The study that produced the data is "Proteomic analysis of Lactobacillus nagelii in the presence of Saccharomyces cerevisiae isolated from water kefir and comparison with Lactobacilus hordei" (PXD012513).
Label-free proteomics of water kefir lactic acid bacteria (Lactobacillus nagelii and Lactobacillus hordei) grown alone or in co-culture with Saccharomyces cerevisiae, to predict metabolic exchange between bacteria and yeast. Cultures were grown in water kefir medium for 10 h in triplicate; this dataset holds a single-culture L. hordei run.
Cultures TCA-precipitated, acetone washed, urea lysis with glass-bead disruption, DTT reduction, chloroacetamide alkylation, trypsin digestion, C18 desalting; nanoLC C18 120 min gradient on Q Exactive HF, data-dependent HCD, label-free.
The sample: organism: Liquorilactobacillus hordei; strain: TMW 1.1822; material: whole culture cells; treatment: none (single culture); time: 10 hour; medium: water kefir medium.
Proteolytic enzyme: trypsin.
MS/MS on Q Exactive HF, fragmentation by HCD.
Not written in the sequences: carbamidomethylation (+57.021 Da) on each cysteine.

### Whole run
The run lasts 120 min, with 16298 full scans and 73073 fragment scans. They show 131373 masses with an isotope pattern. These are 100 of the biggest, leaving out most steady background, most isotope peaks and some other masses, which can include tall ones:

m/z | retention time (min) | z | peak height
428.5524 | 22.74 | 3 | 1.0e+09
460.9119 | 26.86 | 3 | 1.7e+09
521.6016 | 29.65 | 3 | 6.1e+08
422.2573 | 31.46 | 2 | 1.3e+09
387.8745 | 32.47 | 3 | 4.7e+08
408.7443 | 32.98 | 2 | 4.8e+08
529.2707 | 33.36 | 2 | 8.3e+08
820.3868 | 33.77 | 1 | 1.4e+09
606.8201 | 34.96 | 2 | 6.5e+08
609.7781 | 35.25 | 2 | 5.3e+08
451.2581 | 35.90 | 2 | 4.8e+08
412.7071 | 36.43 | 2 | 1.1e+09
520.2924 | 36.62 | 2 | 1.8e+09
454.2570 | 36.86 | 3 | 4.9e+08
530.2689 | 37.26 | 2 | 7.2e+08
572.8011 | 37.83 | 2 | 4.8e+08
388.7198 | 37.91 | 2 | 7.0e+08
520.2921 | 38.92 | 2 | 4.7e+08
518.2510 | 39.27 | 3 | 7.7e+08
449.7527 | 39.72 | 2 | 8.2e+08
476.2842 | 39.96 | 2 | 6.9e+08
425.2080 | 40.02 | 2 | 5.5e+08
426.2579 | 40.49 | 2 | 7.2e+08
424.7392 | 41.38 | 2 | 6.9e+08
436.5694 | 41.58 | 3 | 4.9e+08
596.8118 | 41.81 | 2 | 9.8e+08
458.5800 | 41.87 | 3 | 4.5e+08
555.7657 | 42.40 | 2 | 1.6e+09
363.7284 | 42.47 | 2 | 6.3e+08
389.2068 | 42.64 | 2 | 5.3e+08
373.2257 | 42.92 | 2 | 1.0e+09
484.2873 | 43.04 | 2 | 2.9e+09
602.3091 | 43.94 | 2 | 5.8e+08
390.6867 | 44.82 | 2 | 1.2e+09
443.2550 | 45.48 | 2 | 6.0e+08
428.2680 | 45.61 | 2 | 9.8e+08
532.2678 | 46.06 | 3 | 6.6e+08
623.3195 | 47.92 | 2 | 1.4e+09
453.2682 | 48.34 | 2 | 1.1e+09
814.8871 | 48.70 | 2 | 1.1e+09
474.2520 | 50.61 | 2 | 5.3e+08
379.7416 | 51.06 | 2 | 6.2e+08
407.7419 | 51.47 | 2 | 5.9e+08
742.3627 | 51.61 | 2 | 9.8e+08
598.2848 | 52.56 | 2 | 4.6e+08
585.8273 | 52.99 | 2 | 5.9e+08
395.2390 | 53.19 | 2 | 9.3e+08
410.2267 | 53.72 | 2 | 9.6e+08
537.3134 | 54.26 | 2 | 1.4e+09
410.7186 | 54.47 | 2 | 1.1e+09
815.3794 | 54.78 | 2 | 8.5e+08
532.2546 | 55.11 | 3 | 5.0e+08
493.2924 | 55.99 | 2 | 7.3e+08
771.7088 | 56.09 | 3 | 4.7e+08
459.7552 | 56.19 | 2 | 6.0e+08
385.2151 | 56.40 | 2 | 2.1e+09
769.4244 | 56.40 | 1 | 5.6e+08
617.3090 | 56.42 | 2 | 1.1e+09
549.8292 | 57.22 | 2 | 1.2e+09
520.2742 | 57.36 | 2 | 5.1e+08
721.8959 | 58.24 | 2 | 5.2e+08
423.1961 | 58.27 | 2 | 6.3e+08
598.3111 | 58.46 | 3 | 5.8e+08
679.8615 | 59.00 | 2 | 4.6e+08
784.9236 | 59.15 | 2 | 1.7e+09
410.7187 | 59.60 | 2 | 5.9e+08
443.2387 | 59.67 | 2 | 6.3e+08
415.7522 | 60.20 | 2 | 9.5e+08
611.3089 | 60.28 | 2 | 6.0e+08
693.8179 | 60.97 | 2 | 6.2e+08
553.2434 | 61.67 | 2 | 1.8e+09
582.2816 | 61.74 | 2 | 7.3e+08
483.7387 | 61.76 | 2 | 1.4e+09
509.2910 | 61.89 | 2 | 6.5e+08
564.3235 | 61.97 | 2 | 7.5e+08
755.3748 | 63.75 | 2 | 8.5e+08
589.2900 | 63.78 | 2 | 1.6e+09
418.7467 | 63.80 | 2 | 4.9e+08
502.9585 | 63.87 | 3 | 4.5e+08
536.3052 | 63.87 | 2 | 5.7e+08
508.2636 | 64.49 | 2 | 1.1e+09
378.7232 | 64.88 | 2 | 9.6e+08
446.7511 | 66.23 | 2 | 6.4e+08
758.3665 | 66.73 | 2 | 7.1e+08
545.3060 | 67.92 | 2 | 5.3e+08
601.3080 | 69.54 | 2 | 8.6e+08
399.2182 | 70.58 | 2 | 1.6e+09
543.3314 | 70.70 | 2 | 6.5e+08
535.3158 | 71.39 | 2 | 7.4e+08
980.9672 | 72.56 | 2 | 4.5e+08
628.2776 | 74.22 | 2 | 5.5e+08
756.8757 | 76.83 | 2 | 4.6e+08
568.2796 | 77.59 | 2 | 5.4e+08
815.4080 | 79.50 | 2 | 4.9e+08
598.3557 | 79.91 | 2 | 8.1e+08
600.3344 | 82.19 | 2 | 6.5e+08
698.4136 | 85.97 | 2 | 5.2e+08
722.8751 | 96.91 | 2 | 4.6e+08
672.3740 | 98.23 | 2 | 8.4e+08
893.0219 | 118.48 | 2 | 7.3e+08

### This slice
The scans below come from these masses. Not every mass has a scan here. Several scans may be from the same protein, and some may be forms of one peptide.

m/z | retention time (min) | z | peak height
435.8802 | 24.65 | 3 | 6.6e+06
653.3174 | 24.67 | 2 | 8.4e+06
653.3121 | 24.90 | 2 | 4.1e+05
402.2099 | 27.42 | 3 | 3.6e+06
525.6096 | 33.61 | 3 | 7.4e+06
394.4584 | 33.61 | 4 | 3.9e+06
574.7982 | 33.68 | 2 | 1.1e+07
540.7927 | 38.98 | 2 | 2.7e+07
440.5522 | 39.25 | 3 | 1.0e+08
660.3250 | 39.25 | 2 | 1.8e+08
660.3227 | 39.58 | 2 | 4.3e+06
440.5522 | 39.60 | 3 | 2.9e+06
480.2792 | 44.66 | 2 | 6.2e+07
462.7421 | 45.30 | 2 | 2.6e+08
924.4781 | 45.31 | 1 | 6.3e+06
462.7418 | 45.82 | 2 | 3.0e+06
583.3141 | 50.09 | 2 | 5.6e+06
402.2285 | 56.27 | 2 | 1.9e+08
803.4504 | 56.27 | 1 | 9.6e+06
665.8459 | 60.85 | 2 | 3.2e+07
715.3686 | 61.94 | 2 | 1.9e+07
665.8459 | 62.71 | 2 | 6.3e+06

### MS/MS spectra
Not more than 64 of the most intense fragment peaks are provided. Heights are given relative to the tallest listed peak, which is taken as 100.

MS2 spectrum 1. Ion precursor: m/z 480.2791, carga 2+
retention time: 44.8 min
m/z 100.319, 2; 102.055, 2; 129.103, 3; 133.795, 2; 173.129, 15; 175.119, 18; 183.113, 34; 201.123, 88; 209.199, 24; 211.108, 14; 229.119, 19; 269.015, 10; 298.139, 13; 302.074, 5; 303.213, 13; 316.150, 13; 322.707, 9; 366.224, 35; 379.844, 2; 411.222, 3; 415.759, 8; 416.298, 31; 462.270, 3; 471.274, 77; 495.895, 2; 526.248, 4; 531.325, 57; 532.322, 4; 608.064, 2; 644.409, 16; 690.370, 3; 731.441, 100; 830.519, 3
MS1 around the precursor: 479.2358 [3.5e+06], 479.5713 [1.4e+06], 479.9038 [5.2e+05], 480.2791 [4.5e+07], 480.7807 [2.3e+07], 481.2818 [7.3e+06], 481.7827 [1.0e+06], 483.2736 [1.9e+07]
Fragment matches: 175.119 -> y1+ +R; 303.213 -> y2+ +K; 416.298 -> y3+ +I; 531.325 -> y4+ +D; 644.409 -> y5+ +L; 322.707 -> y5++; 731.441 -> y6+ +S; 366.224 -> y6++; 415.759 -> y7++ +V; 229.119 -> b2+ +EV; 316.150 -> b3+ +S; 211.108 -> b2-H2O+; 298.139 -> b3-H2O+; 411.222 -> b4-H2O+; 526.248 -> b5-H2O+; 102.055 -> a1+; 201.123 -> a2+; 471.274 -> p-H2O++
Peptide matches:
1) EVSLDIKR	99%

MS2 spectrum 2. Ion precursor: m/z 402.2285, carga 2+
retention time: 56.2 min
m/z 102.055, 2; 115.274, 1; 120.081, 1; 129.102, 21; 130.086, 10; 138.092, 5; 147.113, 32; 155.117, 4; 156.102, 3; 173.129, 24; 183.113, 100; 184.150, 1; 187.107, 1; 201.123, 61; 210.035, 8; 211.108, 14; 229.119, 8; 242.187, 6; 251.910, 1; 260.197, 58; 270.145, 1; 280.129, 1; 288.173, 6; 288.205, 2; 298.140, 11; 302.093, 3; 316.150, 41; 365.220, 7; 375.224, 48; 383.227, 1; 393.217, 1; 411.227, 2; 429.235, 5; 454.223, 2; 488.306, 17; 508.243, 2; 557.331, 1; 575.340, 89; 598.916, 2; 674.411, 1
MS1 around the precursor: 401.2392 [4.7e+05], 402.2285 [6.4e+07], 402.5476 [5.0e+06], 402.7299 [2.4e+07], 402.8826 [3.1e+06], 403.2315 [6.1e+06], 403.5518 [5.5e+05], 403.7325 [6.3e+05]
Relative to scan 1, this peptide measures about 156.10 Da lighter. Shared peaks include scan 1's b2+ and b3+. Moved by the same mass: scan 1's y2+ to 147.113 (y1+ here), y3+ to 260.197 (y2+ here), y4+ to 375.224 (y3+ here), y5+ to 488.306 (y4+ here), y6+ to 575.340 (y5+ here).
Fragment matches: 147.113 -> y1+ +K; 260.197 -> y2+ +I; 375.224 -> y3+ +D; 488.306 -> y4+ +L; 575.340 -> y5+ +S; 288.173 -> y5++; 674.411 -> y6+ +V; 229.119 -> b2+ +EV; 316.150 -> b3+ +S; 429.235 -> b4+ +L; 129.102 -> y1-H2O+; 130.086 -> y1-NH3+; 242.187 -> y2-H2O+; 557.331 -> y5-H2O+; 211.108 -> b2-H2O+; 298.140 -> b3-H2O+; 411.227 -> b4-H2O+; 102.055 -> a1+; 201.123 -> a2+; 187.107 -> int(VS)
Peptide matches:
1) EVSLDIK	99%

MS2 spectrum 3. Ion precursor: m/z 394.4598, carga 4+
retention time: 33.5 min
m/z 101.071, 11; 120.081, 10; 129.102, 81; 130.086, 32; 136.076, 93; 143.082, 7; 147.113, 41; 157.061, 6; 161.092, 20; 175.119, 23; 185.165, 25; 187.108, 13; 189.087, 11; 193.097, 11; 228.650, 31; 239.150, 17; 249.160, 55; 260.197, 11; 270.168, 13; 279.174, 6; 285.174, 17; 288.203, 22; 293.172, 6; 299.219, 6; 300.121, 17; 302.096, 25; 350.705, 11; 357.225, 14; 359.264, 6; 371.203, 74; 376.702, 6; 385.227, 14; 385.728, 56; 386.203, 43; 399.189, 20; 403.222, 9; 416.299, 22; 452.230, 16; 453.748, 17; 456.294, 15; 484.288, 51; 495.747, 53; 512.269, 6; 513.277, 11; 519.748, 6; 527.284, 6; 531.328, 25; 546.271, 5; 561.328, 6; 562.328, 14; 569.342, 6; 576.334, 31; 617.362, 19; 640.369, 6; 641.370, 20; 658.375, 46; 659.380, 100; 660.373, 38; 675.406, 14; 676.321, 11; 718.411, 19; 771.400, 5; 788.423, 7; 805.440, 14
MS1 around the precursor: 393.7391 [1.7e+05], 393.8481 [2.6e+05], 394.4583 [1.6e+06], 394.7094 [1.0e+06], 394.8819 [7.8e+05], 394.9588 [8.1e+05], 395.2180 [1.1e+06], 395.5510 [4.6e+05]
Fragment matches: 175.119 -> y1+ +R; 288.203 -> y2+ +I; 416.299 -> y3+ +K; 531.328 -> y4+ +D; 660.373 -> y5+ +E; 788.423 -> y6+ +Q; 452.230 -> y7++ +D; 495.747 -> y8++ +S; 546.271 -> y9++ +T; 371.203 -> b3+ +VRD; 484.288 -> b4+ +L; 293.172 -> b5++ +T; 771.400 -> y6-NH3+; 386.203 -> y6-NH3++; 239.150 -> b2-NH3+; 456.294 -> a4+; 101.071 -> imm Q
Peptide matches:
1) VRDLTSDQEDKIR	99%

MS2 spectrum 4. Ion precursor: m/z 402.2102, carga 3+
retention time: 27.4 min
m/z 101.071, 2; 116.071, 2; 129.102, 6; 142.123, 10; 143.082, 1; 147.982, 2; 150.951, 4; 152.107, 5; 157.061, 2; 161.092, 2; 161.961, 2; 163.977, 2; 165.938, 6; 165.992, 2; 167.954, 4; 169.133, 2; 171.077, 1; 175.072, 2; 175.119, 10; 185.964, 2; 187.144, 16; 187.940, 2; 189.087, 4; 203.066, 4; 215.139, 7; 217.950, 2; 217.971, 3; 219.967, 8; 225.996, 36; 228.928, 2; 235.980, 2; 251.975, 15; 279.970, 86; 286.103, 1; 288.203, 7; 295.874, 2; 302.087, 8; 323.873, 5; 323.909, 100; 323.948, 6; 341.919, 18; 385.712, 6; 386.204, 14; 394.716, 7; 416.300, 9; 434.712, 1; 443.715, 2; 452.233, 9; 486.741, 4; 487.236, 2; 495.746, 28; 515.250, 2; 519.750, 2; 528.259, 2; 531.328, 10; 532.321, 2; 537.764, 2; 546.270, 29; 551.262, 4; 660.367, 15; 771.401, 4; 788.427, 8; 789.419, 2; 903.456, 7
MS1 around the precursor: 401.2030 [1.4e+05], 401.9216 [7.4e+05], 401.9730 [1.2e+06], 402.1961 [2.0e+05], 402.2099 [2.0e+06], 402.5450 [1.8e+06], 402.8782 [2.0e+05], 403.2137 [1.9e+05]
Relative to scan 3, this peptide measures about 370.20 Da lighter. The peaks in common include scan 3's y2+, y3+, y4+, y5+, y6+, y7++, y8++ and y9++.
Fragment matches: 175.119 -> y1+ +R; 288.203 -> y2+ +I; 416.300 -> y3+ +K; 531.328 -> y4+ +D; 660.367 -> y5+ +E; 788.427 -> y6+ +Q; 394.716 -> y6++; 903.456 -> y7+ +D; 452.233 -> y7++; 495.746 -> y8++ +S; 546.270 -> y9++ +T; 215.139 -> b2+ +LT; 771.401 -> y6-NH3+; 385.712 -> y6-H2O++; 386.204 -> y6-NH3++; 443.715 -> y7-NH3++; 486.741 -> y8-H2O++; 487.236 -> y8-NH3++; 187.144 -> a2+; 101.071 -> imm Q
Peptide matches:
1) LTSDQEDKIR	99%

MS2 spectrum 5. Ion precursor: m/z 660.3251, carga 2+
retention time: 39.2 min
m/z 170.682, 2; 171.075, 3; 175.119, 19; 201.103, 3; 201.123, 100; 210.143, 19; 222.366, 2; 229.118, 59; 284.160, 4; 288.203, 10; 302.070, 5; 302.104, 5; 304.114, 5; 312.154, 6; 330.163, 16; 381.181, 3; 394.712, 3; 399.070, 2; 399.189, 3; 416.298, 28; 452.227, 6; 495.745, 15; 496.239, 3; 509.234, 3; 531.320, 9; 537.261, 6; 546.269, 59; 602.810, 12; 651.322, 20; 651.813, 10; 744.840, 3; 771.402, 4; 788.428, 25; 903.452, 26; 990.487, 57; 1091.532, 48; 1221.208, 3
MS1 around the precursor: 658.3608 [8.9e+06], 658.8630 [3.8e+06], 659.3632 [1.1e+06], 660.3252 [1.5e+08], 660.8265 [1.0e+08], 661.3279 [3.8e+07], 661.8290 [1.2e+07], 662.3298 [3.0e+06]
Against scan 4, the neutral mass is about 115.03 Da heavier. The peaks in common include that scan's y3+, y4+, y6+, y6++, y7+, y7++, y8++ and y9++. Moved by the same mass: that scan's b2+ to 330.163 (b3+ here).
Fragment matches: 175.119 -> y1+ +R; 288.203 -> y2+ +I; 416.298 -> y3+ +K; 531.320 -> y4+ +D; 788.428 -> y6+ +QE; 394.712 -> y6++; 903.452 -> y7+ +D; 452.227 -> y7++; 990.487 -> y8+ +S; 495.745 -> y8++; 1091.532 -> y9+ +T; 546.269 -> y9++; 602.810 -> y10++ +L; 229.118 -> b2+ +DL; 330.163 -> b3+ +T; 771.402 -> y6-NH3+; 537.261 -> y9-H2O++; 312.154 -> b3-H2O+; 399.189 -> b4-H2O+; 201.123 -> a2+; 651.322 -> p-H2O++; 651.813 -> p-NH3++; 304.114 -> int(TSD)
Peptide matches:
1) DLTSDQEDKIR	99%

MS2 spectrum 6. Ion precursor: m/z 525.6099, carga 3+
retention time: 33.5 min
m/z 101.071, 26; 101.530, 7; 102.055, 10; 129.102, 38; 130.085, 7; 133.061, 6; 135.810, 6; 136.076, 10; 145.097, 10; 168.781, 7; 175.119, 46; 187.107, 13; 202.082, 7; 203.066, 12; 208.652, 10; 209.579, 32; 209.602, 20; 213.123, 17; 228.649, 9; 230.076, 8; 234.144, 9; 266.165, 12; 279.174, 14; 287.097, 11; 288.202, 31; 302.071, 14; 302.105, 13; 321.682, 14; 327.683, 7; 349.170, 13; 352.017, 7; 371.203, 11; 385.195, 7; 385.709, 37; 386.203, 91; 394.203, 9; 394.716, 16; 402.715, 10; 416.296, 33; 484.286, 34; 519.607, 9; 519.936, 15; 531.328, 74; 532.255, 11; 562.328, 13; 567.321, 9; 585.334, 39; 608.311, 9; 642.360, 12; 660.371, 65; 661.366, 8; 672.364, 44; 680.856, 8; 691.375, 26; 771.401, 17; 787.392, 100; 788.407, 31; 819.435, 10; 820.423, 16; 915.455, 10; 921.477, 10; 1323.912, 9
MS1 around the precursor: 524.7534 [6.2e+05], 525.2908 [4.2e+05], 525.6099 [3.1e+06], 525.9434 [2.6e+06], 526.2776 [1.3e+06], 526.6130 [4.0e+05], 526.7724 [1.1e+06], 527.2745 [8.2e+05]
The same neutral mass as scan 3, at another charge and at about the same time. Shared peaks include scan 3's b3+, b4+, y1+, y2+, y3+, y4+ and y5+.
Fragment matches: 175.119 -> y1+ +R; 288.202 -> y2+ +I; 416.296 -> y3+ +K; 208.652 -> y3++; 531.328 -> y4+ +D; 266.165 -> y4++; 660.371 -> y5+ +E; 394.716 -> y6++ +Q; 371.203 -> b3+ +VRD; 484.286 -> b4+ +L; 585.334 -> b5+ +T; 672.364 -> b6+ +S; 787.392 -> b7+ +D; 394.203 -> b7++; 915.455 -> b8+ +Q; 642.360 -> y5-H2O+; 321.682 -> y5-H2O++; 771.401 -> y6-NH3+; 385.709 -> y6-H2O++; 386.203 -> y6-NH3++; 567.321 -> b5-H2O+; 327.683 -> b6-H2O++; 385.195 -> b7-H2O++; 519.607 -> p-H2O+++; 519.936 -> p-NH3+++; 203.066 -> int(SD); 101.071 -> imm Q; 102.055 -> imm E
Peptide matches:
1) VRDLTSDQEDKIR	99%

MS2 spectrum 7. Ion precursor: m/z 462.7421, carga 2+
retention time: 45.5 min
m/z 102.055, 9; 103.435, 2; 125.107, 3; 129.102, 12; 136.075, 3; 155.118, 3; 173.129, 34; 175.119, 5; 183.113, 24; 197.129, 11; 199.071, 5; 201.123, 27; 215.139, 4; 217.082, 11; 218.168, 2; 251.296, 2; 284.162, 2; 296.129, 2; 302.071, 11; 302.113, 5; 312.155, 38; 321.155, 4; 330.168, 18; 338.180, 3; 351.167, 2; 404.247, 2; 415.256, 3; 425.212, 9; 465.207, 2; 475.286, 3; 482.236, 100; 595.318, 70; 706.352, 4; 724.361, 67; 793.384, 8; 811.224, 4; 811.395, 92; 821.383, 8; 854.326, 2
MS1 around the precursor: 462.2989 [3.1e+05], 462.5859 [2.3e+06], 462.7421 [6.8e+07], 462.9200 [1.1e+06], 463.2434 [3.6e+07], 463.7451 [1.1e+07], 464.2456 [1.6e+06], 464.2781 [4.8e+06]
Fragment matches: 175.119 -> y1+ +R; 338.180 -> y2+ +Y; 425.212 -> y3+ +S; 482.236 -> y4+ +G; 595.318 -> y5+ +I; 724.361 -> y6+ +E; 811.395 -> y7+ +S; 201.123 -> b2+ +LS; 330.168 -> b3+ +E; 321.155 -> y2-NH3+; 465.207 -> y4-NH3+; 706.352 -> y6-H2O+; 793.384 -> y7-H2O+; 183.113 -> b2-H2O+; 312.155 -> b3-H2O+; 173.129 -> a2+; 199.071 -> int(SE-H2O); 217.082 -> int(SE); 102.055 -> imm E; 136.075 -> imm Y
Peptide matches:
1) LSEIGSYR	99%

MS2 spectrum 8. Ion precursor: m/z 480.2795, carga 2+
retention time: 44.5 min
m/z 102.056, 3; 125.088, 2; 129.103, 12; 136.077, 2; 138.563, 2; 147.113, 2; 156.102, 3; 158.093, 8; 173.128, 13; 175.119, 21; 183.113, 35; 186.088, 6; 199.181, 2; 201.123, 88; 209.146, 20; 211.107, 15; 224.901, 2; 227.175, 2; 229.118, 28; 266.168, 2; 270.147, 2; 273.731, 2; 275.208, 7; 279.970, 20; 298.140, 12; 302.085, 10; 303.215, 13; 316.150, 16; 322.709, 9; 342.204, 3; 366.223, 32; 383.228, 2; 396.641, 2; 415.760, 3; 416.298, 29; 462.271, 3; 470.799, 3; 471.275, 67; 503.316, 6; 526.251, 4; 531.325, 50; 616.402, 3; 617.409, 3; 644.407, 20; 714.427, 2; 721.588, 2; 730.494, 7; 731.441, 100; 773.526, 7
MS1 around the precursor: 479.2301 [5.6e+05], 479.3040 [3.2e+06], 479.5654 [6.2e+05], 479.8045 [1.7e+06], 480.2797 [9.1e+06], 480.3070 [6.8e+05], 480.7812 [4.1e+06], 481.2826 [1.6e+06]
The same precursor as scan 1 and at about the same time. Recurring here: scan 1's y2+, y3+, y4+, y5+, y5++, y6+, y6++ and y7++.
Fragment matches: 175.119 -> y1+ +R; 303.215 -> y2+ +K; 416.298 -> y3+ +I; 531.325 -> y4+ +D; 266.168 -> y4++; 644.407 -> y5+ +L; 322.709 -> y5++; 731.441 -> y6+ +S; 366.223 -> y6++; 415.760 -> y7++ +V; 229.118 -> b2+ +EV; 316.150 -> b3+ +S; 158.093 -> y1-NH3+; 211.107 -> b2-H2O+; 298.140 -> b3-H2O+; 526.251 -> b5-H2O+; 102.056 -> a1+; 201.123 -> a2+; 471.275 -> p-H2O++; 342.204 -> int(LDI)
Peptide matches:
1) EVSLDIKR	99%

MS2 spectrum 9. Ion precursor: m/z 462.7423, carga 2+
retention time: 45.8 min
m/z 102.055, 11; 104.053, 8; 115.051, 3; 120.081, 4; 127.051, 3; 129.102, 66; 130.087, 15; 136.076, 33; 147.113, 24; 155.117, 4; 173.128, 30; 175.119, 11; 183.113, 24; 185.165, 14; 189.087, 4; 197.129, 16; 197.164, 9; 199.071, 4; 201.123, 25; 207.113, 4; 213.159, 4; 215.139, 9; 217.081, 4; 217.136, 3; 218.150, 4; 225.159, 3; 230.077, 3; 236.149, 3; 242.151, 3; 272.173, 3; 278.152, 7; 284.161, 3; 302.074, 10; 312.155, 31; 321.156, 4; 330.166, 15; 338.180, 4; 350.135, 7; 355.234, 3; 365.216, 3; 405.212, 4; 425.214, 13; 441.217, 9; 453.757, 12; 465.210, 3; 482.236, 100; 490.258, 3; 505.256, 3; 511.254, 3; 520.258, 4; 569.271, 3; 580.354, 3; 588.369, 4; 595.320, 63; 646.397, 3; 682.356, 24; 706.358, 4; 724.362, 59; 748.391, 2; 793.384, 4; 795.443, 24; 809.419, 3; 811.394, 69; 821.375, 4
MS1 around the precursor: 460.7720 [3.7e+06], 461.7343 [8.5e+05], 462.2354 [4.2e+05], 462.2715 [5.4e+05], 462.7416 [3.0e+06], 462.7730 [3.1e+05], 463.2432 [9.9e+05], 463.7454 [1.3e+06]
The same precursor as scan 7 and at about the same time. The peaks in common include scan 7's b3+, y1+, y2+, y3+, y4+, y5+, y6+ and y7+.
Fragment matches: 175.119 -> y1+ +R; 338.180 -> y2+ +Y; 425.214 -> y3+ +S; 482.236 -> y4+ +G; 595.320 -> y5+ +I; 724.362 -> y6+ +E; 811.394 -> y7+ +S; 201.123 -> b2+ +LS; 330.166 -> b3+ +E; 321.156 -> y2-NH3+; 465.210 -> y4-NH3+; 706.358 -> y6-H2O+; 793.384 -> y7-H2O+; 183.113 -> b2-H2O+; 312.155 -> b3-H2O+; 173.128 -> a2+; 189.087 -> int(SE-CO); 199.071 -> int(SE-H2O); 217.081 -> int(SE); 102.055 -> imm E; 136.076 -> imm Y
Peptide matches:
1) LSEIGSYR	99%

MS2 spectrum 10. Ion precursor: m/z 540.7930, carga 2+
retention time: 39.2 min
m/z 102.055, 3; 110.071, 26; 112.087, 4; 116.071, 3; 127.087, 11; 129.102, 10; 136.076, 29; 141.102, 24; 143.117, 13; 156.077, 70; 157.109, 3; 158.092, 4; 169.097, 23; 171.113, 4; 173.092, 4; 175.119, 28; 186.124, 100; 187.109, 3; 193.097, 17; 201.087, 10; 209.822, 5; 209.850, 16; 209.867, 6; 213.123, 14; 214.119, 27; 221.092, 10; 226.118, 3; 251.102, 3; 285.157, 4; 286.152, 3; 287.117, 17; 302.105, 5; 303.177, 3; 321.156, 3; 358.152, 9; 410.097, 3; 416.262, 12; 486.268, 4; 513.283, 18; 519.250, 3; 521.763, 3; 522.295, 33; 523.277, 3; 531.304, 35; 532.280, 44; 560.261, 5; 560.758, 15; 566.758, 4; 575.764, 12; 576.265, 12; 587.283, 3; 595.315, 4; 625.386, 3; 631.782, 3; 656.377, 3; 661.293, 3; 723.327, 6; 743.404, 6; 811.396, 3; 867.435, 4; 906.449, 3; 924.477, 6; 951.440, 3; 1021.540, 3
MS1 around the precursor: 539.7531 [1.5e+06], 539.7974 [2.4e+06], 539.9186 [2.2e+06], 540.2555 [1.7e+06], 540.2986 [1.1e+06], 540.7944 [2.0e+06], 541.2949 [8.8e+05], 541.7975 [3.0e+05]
Compared with scan 9, the neutral mass is about 156.10 Da heavier. The peaks in common include that scan's y1+, y5+ and y7+. Shifted by that mass: scan 9's b3+ to 486.268 (b4+ here).
Fragment matches: 175.119 -> y1+ +R; 595.315 -> y5+; 811.396 -> y7+ +SE; 924.477 -> y8+ +L; 486.268 -> b4+; 656.377 -> b6+ +IG; 743.404 -> b7+ +S; 157.109 -> y1-H2O+; 158.092 -> y1-NH3+; 321.156 -> y2-NH3+; 532.280 -> p-NH3++; 102.055 -> imm E; 112.087 -> imm R-NH3; 136.076 -> imm Y
Peptide matches:
1) RLSEIGSYR	99%

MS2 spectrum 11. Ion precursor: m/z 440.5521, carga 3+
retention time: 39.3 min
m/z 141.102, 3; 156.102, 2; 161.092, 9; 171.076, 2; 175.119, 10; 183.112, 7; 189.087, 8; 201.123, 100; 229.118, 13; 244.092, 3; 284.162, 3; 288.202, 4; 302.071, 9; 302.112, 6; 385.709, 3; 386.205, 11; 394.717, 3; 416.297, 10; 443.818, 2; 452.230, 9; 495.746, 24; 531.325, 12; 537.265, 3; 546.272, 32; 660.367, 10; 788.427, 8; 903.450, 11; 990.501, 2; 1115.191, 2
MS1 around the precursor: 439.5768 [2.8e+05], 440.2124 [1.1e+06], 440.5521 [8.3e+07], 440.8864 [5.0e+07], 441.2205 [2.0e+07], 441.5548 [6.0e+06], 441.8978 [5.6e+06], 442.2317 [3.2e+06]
The same neutral mass as scan 5, at another charge and at about the same time. Shared peaks include scan 5's y3+, y4+, y6+, y6++, y7+, y7++, y8++ and y9++.
Fragment matches: 175.119 -> y1+ +R; 288.202 -> y2+ +I; 416.297 -> y3+ +K; 531.325 -> y4+ +D; 660.367 -> y5+ +E; 788.427 -> y6+ +Q; 394.717 -> y6++; 903.450 -> y7+ +D; 452.230 -> y7++; 495.746 -> y8++ +S; 546.272 -> y9++ +T; 229.118 -> b2+ +DL; 385.709 -> y6-H2O++; 386.205 -> y6-NH3++; 537.265 -> y9-H2O++; 201.123 -> a2+; 161.092 -> int(TS-CO); 171.076 -> int(TS-H2O); 189.087 -> int(TS); 244.092 -> int(DQ)
Peptide matches:
1) DLTSDQEDKIR	99%

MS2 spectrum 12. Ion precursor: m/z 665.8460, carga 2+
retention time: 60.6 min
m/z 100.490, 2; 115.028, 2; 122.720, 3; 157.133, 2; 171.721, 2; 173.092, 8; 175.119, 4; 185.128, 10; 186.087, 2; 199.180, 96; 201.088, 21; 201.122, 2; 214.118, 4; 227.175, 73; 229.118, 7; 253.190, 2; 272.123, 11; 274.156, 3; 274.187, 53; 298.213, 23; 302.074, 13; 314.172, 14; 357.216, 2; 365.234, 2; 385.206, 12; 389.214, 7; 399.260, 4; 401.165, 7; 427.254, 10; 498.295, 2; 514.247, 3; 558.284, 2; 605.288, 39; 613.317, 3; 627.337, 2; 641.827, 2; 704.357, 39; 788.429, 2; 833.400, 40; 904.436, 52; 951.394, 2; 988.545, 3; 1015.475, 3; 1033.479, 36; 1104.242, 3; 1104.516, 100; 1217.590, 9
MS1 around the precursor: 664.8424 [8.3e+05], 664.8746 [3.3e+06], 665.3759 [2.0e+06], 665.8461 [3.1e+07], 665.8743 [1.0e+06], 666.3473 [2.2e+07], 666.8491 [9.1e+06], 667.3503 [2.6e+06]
Fragment matches: 175.119 -> y1+ +R; 274.187 -> y2+ +V; 389.214 -> y3+ +D; 605.288 -> y5+ +SE; 704.357 -> y6+ +V; 833.400 -> y7+ +E; 904.436 -> y8+ +A; 1033.479 -> y9+ +E; 1104.516 -> y10+ +A; 1217.590 -> y11+ +L; 227.175 -> b2+ +IL; 298.213 -> b3+ +A; 427.254 -> b4+ +E; 498.295 -> b5+ +A; 627.337 -> b6+ +E; 1015.475 -> y9-H2O+; 199.180 -> a2+; 399.260 -> a4+; 157.133 -> int(LA-CO); 173.092 -> int(AE-CO); 185.128 -> int(LA); 201.088 -> int(AE); 201.122 -> int(EV-CO); 229.118 -> int(EV); 272.123 -> int(AEA); 314.172 -> int(LAE); 385.206 -> int(LAEA); 401.165 -> int(AEAE)
Peptide matches:
1) ILAEAEVSEDVR	99%

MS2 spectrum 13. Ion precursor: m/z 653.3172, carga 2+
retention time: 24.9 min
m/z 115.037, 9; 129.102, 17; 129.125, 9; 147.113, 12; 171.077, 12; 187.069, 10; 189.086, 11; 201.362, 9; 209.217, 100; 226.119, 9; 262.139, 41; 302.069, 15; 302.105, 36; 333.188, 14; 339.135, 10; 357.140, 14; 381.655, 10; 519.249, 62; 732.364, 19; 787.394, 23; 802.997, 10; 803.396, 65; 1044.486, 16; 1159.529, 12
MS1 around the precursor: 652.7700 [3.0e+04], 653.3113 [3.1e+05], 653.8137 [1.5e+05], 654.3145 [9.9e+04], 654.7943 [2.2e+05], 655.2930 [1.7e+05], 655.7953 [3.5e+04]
Relative to scan 6, the neutral mass is about 269.19 Da lighter. Shared peaks include scan 6's b7+. Shifted by that mass: scan 6's y3+ to 147.113 (y1+ here), y4+ to 262.139 (y2+ here).
Fragment matches: 147.113 -> y1+ +K; 262.139 -> y2+ +D; 519.249 -> y4+ +QE; 787.394 -> b7+; 1044.486 -> b9+ +QE; 1159.529 -> b10+ +D; 129.102 -> y1-H2O+
Peptide matches:
1) VRDLTSDQEDK	90%

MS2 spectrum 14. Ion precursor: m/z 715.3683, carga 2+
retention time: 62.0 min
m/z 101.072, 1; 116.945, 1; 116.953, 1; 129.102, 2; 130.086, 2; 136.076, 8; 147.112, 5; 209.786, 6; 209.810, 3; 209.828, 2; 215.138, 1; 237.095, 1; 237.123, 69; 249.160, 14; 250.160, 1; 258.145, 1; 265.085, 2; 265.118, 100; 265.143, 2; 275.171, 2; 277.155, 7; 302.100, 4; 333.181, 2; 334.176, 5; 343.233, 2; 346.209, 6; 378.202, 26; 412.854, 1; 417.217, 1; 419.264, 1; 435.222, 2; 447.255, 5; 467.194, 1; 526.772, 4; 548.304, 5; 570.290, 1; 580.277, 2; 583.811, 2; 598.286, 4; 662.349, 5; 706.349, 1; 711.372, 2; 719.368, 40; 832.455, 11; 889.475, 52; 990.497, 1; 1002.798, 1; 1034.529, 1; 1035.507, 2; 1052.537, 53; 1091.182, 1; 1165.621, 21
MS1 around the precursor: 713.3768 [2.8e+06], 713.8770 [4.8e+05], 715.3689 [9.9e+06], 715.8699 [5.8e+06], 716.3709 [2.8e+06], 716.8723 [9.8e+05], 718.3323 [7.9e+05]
Fragment matches: 147.112 -> y1+ +K; 275.171 -> y2+ +Q; 346.209 -> y3+ +A; 447.255 -> y4+ +T; 548.304 -> y5+ +T; 662.349 -> y6+ +N; 719.368 -> y7+ +G; 832.455 -> y8+ +I; 889.475 -> y9+ +G; 1052.537 -> y10+ +Y; 526.772 -> y10++; 1165.621 -> y11+ +I; 265.118 -> b2+ +TY; 378.202 -> b3+ +I; 598.286 -> b5+ +YG; 711.372 -> b6+ +I; 129.102 -> y1-H2O+; 130.086 -> y1-NH3+; 258.145 -> y2-NH3+; 1034.529 -> y10-H2O+; 1035.507 -> y10-NH3+; 580.277 -> b5-H2O+; 237.123 -> a2+; 570.290 -> a5+; 249.160 -> int(YI-CO); 277.155 -> int(YI); 334.176 -> int(IYG); 101.072 -> imm Q; 136.076 -> imm Y
Peptide matches:
1) TYIYGIGNTTAQK	99%

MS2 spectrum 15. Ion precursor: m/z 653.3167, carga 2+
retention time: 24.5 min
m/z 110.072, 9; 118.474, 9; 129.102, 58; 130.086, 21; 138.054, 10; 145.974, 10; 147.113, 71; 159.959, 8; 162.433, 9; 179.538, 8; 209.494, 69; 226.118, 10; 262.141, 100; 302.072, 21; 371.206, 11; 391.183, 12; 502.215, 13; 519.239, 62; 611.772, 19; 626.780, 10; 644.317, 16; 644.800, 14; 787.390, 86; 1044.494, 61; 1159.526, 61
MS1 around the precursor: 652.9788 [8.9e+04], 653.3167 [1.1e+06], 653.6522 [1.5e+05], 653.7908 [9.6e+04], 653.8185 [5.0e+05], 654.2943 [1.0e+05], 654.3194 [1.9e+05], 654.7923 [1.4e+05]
Same precursor as scan 13 and at about the same time. Shared peaks include scan 13's b7+, b9+, b10+, y1+, y2+ and y4+.
Fragment matches: 147.113 -> y1+ +K; 262.141 -> y2+ +D; 391.183 -> y3+ +E; 519.239 -> y4+ +Q; 371.206 -> b3+ +VRD; 787.390 -> b7+; 1044.494 -> b9+ +QE; 1159.526 -> b10+ +D; 129.102 -> y1-H2O+; 130.086 -> y1-NH3+; 502.215 -> y4-NH3+; 644.317 -> p-H2O++; 644.800 -> p-NH3++
Peptide matches:
1) VRDLTSDQEDK	99%

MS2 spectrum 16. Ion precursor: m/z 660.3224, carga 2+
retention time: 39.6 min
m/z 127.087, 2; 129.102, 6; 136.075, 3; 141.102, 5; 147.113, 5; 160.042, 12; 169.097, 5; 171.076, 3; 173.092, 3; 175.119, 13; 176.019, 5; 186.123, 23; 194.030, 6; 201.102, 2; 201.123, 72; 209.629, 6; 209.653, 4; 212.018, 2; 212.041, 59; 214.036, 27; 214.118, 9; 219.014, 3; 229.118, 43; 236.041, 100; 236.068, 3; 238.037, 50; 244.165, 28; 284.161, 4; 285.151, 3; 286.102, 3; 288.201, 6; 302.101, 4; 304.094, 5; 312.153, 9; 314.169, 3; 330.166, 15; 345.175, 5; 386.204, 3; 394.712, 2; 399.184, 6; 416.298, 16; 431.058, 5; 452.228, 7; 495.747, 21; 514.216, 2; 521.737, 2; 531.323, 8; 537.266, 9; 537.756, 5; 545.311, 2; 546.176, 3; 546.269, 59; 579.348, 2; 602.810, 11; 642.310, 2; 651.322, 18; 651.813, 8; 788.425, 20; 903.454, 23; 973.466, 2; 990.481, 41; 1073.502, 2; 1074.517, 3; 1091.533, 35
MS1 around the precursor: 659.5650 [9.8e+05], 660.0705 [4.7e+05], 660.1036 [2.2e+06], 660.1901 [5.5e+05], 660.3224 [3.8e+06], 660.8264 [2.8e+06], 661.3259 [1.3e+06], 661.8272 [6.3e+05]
The same neutral mass as scan 11, at another charge and at about the same time. Recurring here: that scan's y3+, y4+, y6+, y6++, y7+, y7++, y8++ and y9++.
Fragment matches: 175.119 -> y1+ +R; 288.201 -> y2+ +I; 416.298 -> y3+ +K; 531.323 -> y4+ +D; 788.425 -> y6+ +QE; 394.712 -> y6++; 903.454 -> y7+ +D; 452.228 -> y7++; 990.481 -> y8+ +S; 495.747 -> y8++; 1091.533 -> y9+ +T; 546.269 -> y9++; 602.810 -> y10++ +L; 229.118 -> b2+ +DL; 330.166 -> b3+ +T; 386.204 -> y6-NH3++; 973.466 -> y8-NH3+; 537.266 -> y9-H2O++; 537.756 -> y9-NH3++; 312.153 -> b3-H2O+; 399.184 -> b4-H2O+; 514.216 -> b5-H2O+; 201.123 -> a2+; 651.322 -> p-H2O++; 651.813 -> p-NH3++
Peptide matches:
1) DLTSDQEDKIR	99%

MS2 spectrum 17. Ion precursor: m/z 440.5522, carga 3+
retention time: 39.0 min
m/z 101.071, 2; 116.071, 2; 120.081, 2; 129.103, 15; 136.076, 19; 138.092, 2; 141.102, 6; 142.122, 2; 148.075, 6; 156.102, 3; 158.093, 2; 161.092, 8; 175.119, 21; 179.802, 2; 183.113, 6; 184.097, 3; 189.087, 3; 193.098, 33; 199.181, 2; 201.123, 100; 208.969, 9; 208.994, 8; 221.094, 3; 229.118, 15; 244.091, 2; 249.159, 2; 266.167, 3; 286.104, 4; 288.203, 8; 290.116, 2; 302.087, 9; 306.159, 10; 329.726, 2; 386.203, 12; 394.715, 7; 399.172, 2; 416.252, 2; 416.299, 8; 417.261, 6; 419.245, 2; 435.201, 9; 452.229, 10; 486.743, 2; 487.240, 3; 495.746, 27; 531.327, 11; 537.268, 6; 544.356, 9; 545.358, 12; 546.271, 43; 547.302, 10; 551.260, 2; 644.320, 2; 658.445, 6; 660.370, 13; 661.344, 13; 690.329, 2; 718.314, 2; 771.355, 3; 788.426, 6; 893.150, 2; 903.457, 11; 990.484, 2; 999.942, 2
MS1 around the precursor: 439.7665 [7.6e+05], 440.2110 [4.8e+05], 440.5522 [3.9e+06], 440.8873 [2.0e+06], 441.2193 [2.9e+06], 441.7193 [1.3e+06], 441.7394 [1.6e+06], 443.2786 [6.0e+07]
Same precursor as scan 11 and at about the same time. Recurring here: that scan's y4+, y5+, y6+, y6++, y7+, y7++, y8++ and y9++.
Fragment matches: 175.119 -> y1+ +R; 288.203 -> y2+ +I; 416.299 -> y3+ +K; 531.327 -> y4+ +D; 266.167 -> y4++; 660.370 -> y5+ +E; 788.426 -> y6+ +Q; 394.715 -> y6++; 903.457 -> y7+ +D; 452.229 -> y7++; 990.484 -> y8+ +S; 495.746 -> y8++; 546.271 -> y9++ +T; 229.118 -> b2+ +DL; 158.093 -> y1-NH3+; 386.203 -> y6-NH3++; 486.743 -> y8-H2O++; 537.268 -> y9-H2O++; 201.123 -> a2+; 161.092 -> int(TS-CO); 189.087 -> int(TS); 244.091 -> int(DQ); 101.071 -> imm Q
Peptide matches:
1) DLTSDQEDKIR	99%

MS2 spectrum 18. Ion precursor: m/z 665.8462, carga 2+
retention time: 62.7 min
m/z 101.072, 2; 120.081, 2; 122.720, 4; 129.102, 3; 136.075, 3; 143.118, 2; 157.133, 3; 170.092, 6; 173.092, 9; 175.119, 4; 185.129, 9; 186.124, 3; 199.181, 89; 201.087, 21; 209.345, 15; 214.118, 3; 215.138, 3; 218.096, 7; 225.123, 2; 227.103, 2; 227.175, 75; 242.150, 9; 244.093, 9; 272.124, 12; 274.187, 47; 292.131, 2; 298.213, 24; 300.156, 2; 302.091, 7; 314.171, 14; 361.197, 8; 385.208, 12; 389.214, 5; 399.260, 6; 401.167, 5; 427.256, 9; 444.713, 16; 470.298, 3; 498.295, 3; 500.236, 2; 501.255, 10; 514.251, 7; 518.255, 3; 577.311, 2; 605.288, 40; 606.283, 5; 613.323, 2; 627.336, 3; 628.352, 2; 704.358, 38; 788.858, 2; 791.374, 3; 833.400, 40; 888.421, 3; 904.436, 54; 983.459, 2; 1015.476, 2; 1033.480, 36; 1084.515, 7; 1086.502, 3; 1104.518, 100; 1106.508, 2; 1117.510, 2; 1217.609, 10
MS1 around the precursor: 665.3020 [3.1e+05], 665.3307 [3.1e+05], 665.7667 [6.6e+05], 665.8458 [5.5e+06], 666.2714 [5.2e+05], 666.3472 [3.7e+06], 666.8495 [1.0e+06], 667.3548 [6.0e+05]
The same precursor as scan 12, but 2 min later. Recurring here: that scan's y3+, y5+, y6+, y7+, y8+, y9+, y10+ and y11+.
Fragment matches: 175.119 -> y1+ +R; 274.187 -> y2+ +V; 389.214 -> y3+ +D; 518.255 -> y4+ +E; 605.288 -> y5+ +S; 704.358 -> y6+ +V; 833.400 -> y7+ +E; 904.436 -> y8+ +A; 1033.480 -> y9+ +E; 1104.518 -> y10+ +A; 1217.609 -> y11+ +L; 227.175 -> b2+ +IL; 298.213 -> b3+ +A; 427.256 -> b4+ +E; 498.295 -> b5+ +A; 627.336 -> b6+ +E; 1015.476 -> y9-H2O+; 1086.502 -> y10-H2O+; 199.181 -> a2+; 399.260 -> a4+; 470.298 -> a5+; 157.133 -> int(LA-CO); 173.092 -> int(AE-CO); 185.129 -> int(LA); 201.087 -> int(AE); 272.124 -> int(AEA); 300.156 -> int(AEV); 314.171 -> int(LAE); 385.208 -> int(LAEA); 401.167 -> int(AEAE)
Peptide matches:
1) ILAEAEVSEDVR	99%

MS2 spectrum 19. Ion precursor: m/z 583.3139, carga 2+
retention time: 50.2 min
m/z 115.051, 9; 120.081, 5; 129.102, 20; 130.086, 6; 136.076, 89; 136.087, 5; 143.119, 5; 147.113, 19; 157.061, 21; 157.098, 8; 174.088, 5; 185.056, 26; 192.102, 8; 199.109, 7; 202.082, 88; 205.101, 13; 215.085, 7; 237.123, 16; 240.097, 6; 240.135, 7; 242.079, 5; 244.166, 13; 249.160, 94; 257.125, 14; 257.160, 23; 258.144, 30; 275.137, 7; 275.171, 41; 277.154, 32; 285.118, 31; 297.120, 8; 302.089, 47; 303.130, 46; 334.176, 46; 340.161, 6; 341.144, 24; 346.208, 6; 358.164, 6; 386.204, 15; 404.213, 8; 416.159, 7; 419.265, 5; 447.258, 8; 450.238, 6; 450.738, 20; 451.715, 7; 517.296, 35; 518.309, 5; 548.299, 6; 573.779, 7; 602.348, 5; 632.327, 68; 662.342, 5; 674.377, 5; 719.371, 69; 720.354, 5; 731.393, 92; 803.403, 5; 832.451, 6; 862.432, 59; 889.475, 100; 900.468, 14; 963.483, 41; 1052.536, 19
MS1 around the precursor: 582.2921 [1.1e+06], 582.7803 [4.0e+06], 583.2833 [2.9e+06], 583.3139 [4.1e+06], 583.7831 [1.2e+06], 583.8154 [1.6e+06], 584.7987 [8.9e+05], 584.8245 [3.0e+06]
Relative to scan 14, this peptide measures about 264.11 Da lighter. Recurring here: scan 14's y1+, y2+, y3+, y5+, y6+, y8+, y9+ and y10+. Moved by the same mass: that scan's b5+ to 334.176 (b3+ here), b6+ to 447.258 (b4+ here).
Fragment matches: 147.113 -> y1+ +K; 275.171 -> y2+ +Q; 346.208 -> y3+ +A; 548.299 -> y5+ +TT; 662.342 -> y6+ +N; 832.451 -> y8+ +IG; 889.475 -> y9+ +G; 1052.536 -> y10+ +Y; 277.154 -> b2+ +IY; 334.176 -> b3+ +G; 447.258 -> b4+ +I; 719.371 -> b7+ +GNT; 129.102 -> y1-H2O+; 130.086 -> y1-NH3+; 257.160 -> y2-H2O+; 258.144 -> y2-NH3+; 249.160 -> a2+; 419.265 -> a4+; 386.204 -> int(IGNT); 136.076 -> imm Y
Peptide matches:
1) IYGIGNTTAQK	99%

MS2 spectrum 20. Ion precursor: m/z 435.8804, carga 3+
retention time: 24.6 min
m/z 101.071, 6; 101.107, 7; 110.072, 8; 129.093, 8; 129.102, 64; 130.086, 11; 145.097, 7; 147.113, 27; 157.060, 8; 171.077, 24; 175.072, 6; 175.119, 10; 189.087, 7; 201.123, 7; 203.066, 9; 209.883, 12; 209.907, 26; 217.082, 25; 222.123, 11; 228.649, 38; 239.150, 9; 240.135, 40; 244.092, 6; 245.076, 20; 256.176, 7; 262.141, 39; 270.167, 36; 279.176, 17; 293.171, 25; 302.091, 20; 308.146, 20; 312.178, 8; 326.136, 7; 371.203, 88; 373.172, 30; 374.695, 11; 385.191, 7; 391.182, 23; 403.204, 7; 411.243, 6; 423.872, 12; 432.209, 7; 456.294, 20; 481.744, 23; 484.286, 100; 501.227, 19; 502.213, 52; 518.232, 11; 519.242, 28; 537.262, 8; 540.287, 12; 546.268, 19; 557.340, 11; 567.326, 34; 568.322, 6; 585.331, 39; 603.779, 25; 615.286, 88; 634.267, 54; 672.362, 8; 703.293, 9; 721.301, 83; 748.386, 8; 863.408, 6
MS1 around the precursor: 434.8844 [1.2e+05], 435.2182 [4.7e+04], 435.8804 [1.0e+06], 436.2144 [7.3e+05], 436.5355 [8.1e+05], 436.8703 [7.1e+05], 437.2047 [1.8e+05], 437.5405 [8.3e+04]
The same neutral mass as scan 13, in a different charge state and at about the same time. Shared peaks include that scan's y1+, y2+ and y4+.
Fragment matches: 147.113 -> y1+ +K; 262.141 -> y2+ +D; 391.182 -> y3+ +E; 519.242 -> y4+ +Q; 634.267 -> y5+ +D; 721.301 -> y6+ +S; 603.779 -> y10++; 256.176 -> b2+ +VR; 371.203 -> b3+ +D; 484.286 -> b4+ +L; 585.331 -> b5+ +T; 293.171 -> b5++; 672.362 -> b6+ +S; 129.102 -> y1-H2O+; 130.086 -> y1-NH3+; 373.172 -> y3-H2O+; 501.227 -> y4-H2O+; 502.213 -> y4-NH3+; 703.293 -> y6-H2O+; 239.150 -> b2-NH3+; 567.326 -> b5-H2O+; 385.191 -> b7-H2O++; 456.294 -> a4+; 557.340 -> a5+; 171.077 -> int(TS-H2O); 175.072 -> int(SD-CO); 189.087 -> int(TS); 203.066 -> int(SD); 244.092 -> int(DQ); 245.076 -> int(ED); 101.071 -> imm Q; 101.107 -> imm K
Peptide matches:
1) VRDLTSDQEDK	99%
Another precursor seems to contribute: TDEVDAHEVHR, 3+, precursor 436.54. Ions: 175.119 -> y1+; 217.082 -> b2+; 312.178 -> y2+; 411.243 -> y3+; 540.287 -> y4+; 748.386 -> y6+; 863.408 -> y7+

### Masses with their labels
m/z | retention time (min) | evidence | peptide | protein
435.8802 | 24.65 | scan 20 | VRDLTSDQEDK | rpsM
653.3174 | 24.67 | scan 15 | VRDLTSDQEDK | rpsM
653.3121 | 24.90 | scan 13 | VRDLTSDQEDK | rpsM
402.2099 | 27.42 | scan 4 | LTSDQEDKIR | rpsM
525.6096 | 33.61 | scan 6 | VRDLTSDQEDKIR | rpsM
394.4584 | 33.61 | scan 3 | VRDLTSDQEDKIR | rpsM
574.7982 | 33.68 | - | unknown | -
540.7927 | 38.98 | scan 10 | RLSEIGSYR | rpsM
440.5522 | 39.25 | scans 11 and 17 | DLTSDQEDKIR | rpsM
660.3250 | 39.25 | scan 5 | DLTSDQEDKIR | rpsM
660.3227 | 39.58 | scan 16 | DLTSDQEDKIR | rpsM
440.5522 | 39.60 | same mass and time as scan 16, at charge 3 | DLTSDQEDKIR | rpsM
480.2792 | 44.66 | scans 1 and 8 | EVSLDIKR | rpsM
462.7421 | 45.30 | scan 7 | LSEIGSYR | rpsM
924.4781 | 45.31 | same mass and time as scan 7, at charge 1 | LSEIGSYR | rpsM
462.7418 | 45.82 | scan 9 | LSEIGSYR | rpsM
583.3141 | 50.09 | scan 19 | IYGIGNTTAQK | rpsM
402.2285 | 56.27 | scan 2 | EVSLDIK | rpsM
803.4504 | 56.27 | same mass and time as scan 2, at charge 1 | EVSLDIK | rpsM
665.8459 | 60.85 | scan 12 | ILAEAEVSEDVR | rpsM
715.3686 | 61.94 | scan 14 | TYIYGIGNTTAQK | rpsM
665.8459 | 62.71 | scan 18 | ILAEAEVSEDVR | rpsM

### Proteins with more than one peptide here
- Scans 1, 2, 3, 4, 5, 6, 7, 8, 9, 10, 11, 12, 13, 14, 15, 16, 17, 18, 19 and 20: 11 peptides of Small ribosomal subunit protein uS13 (rpsM, A0A3Q8C8L9, Liquorilactobacillus hordei). These scans cover residues 20-57 and 72-87 of its 121 residues.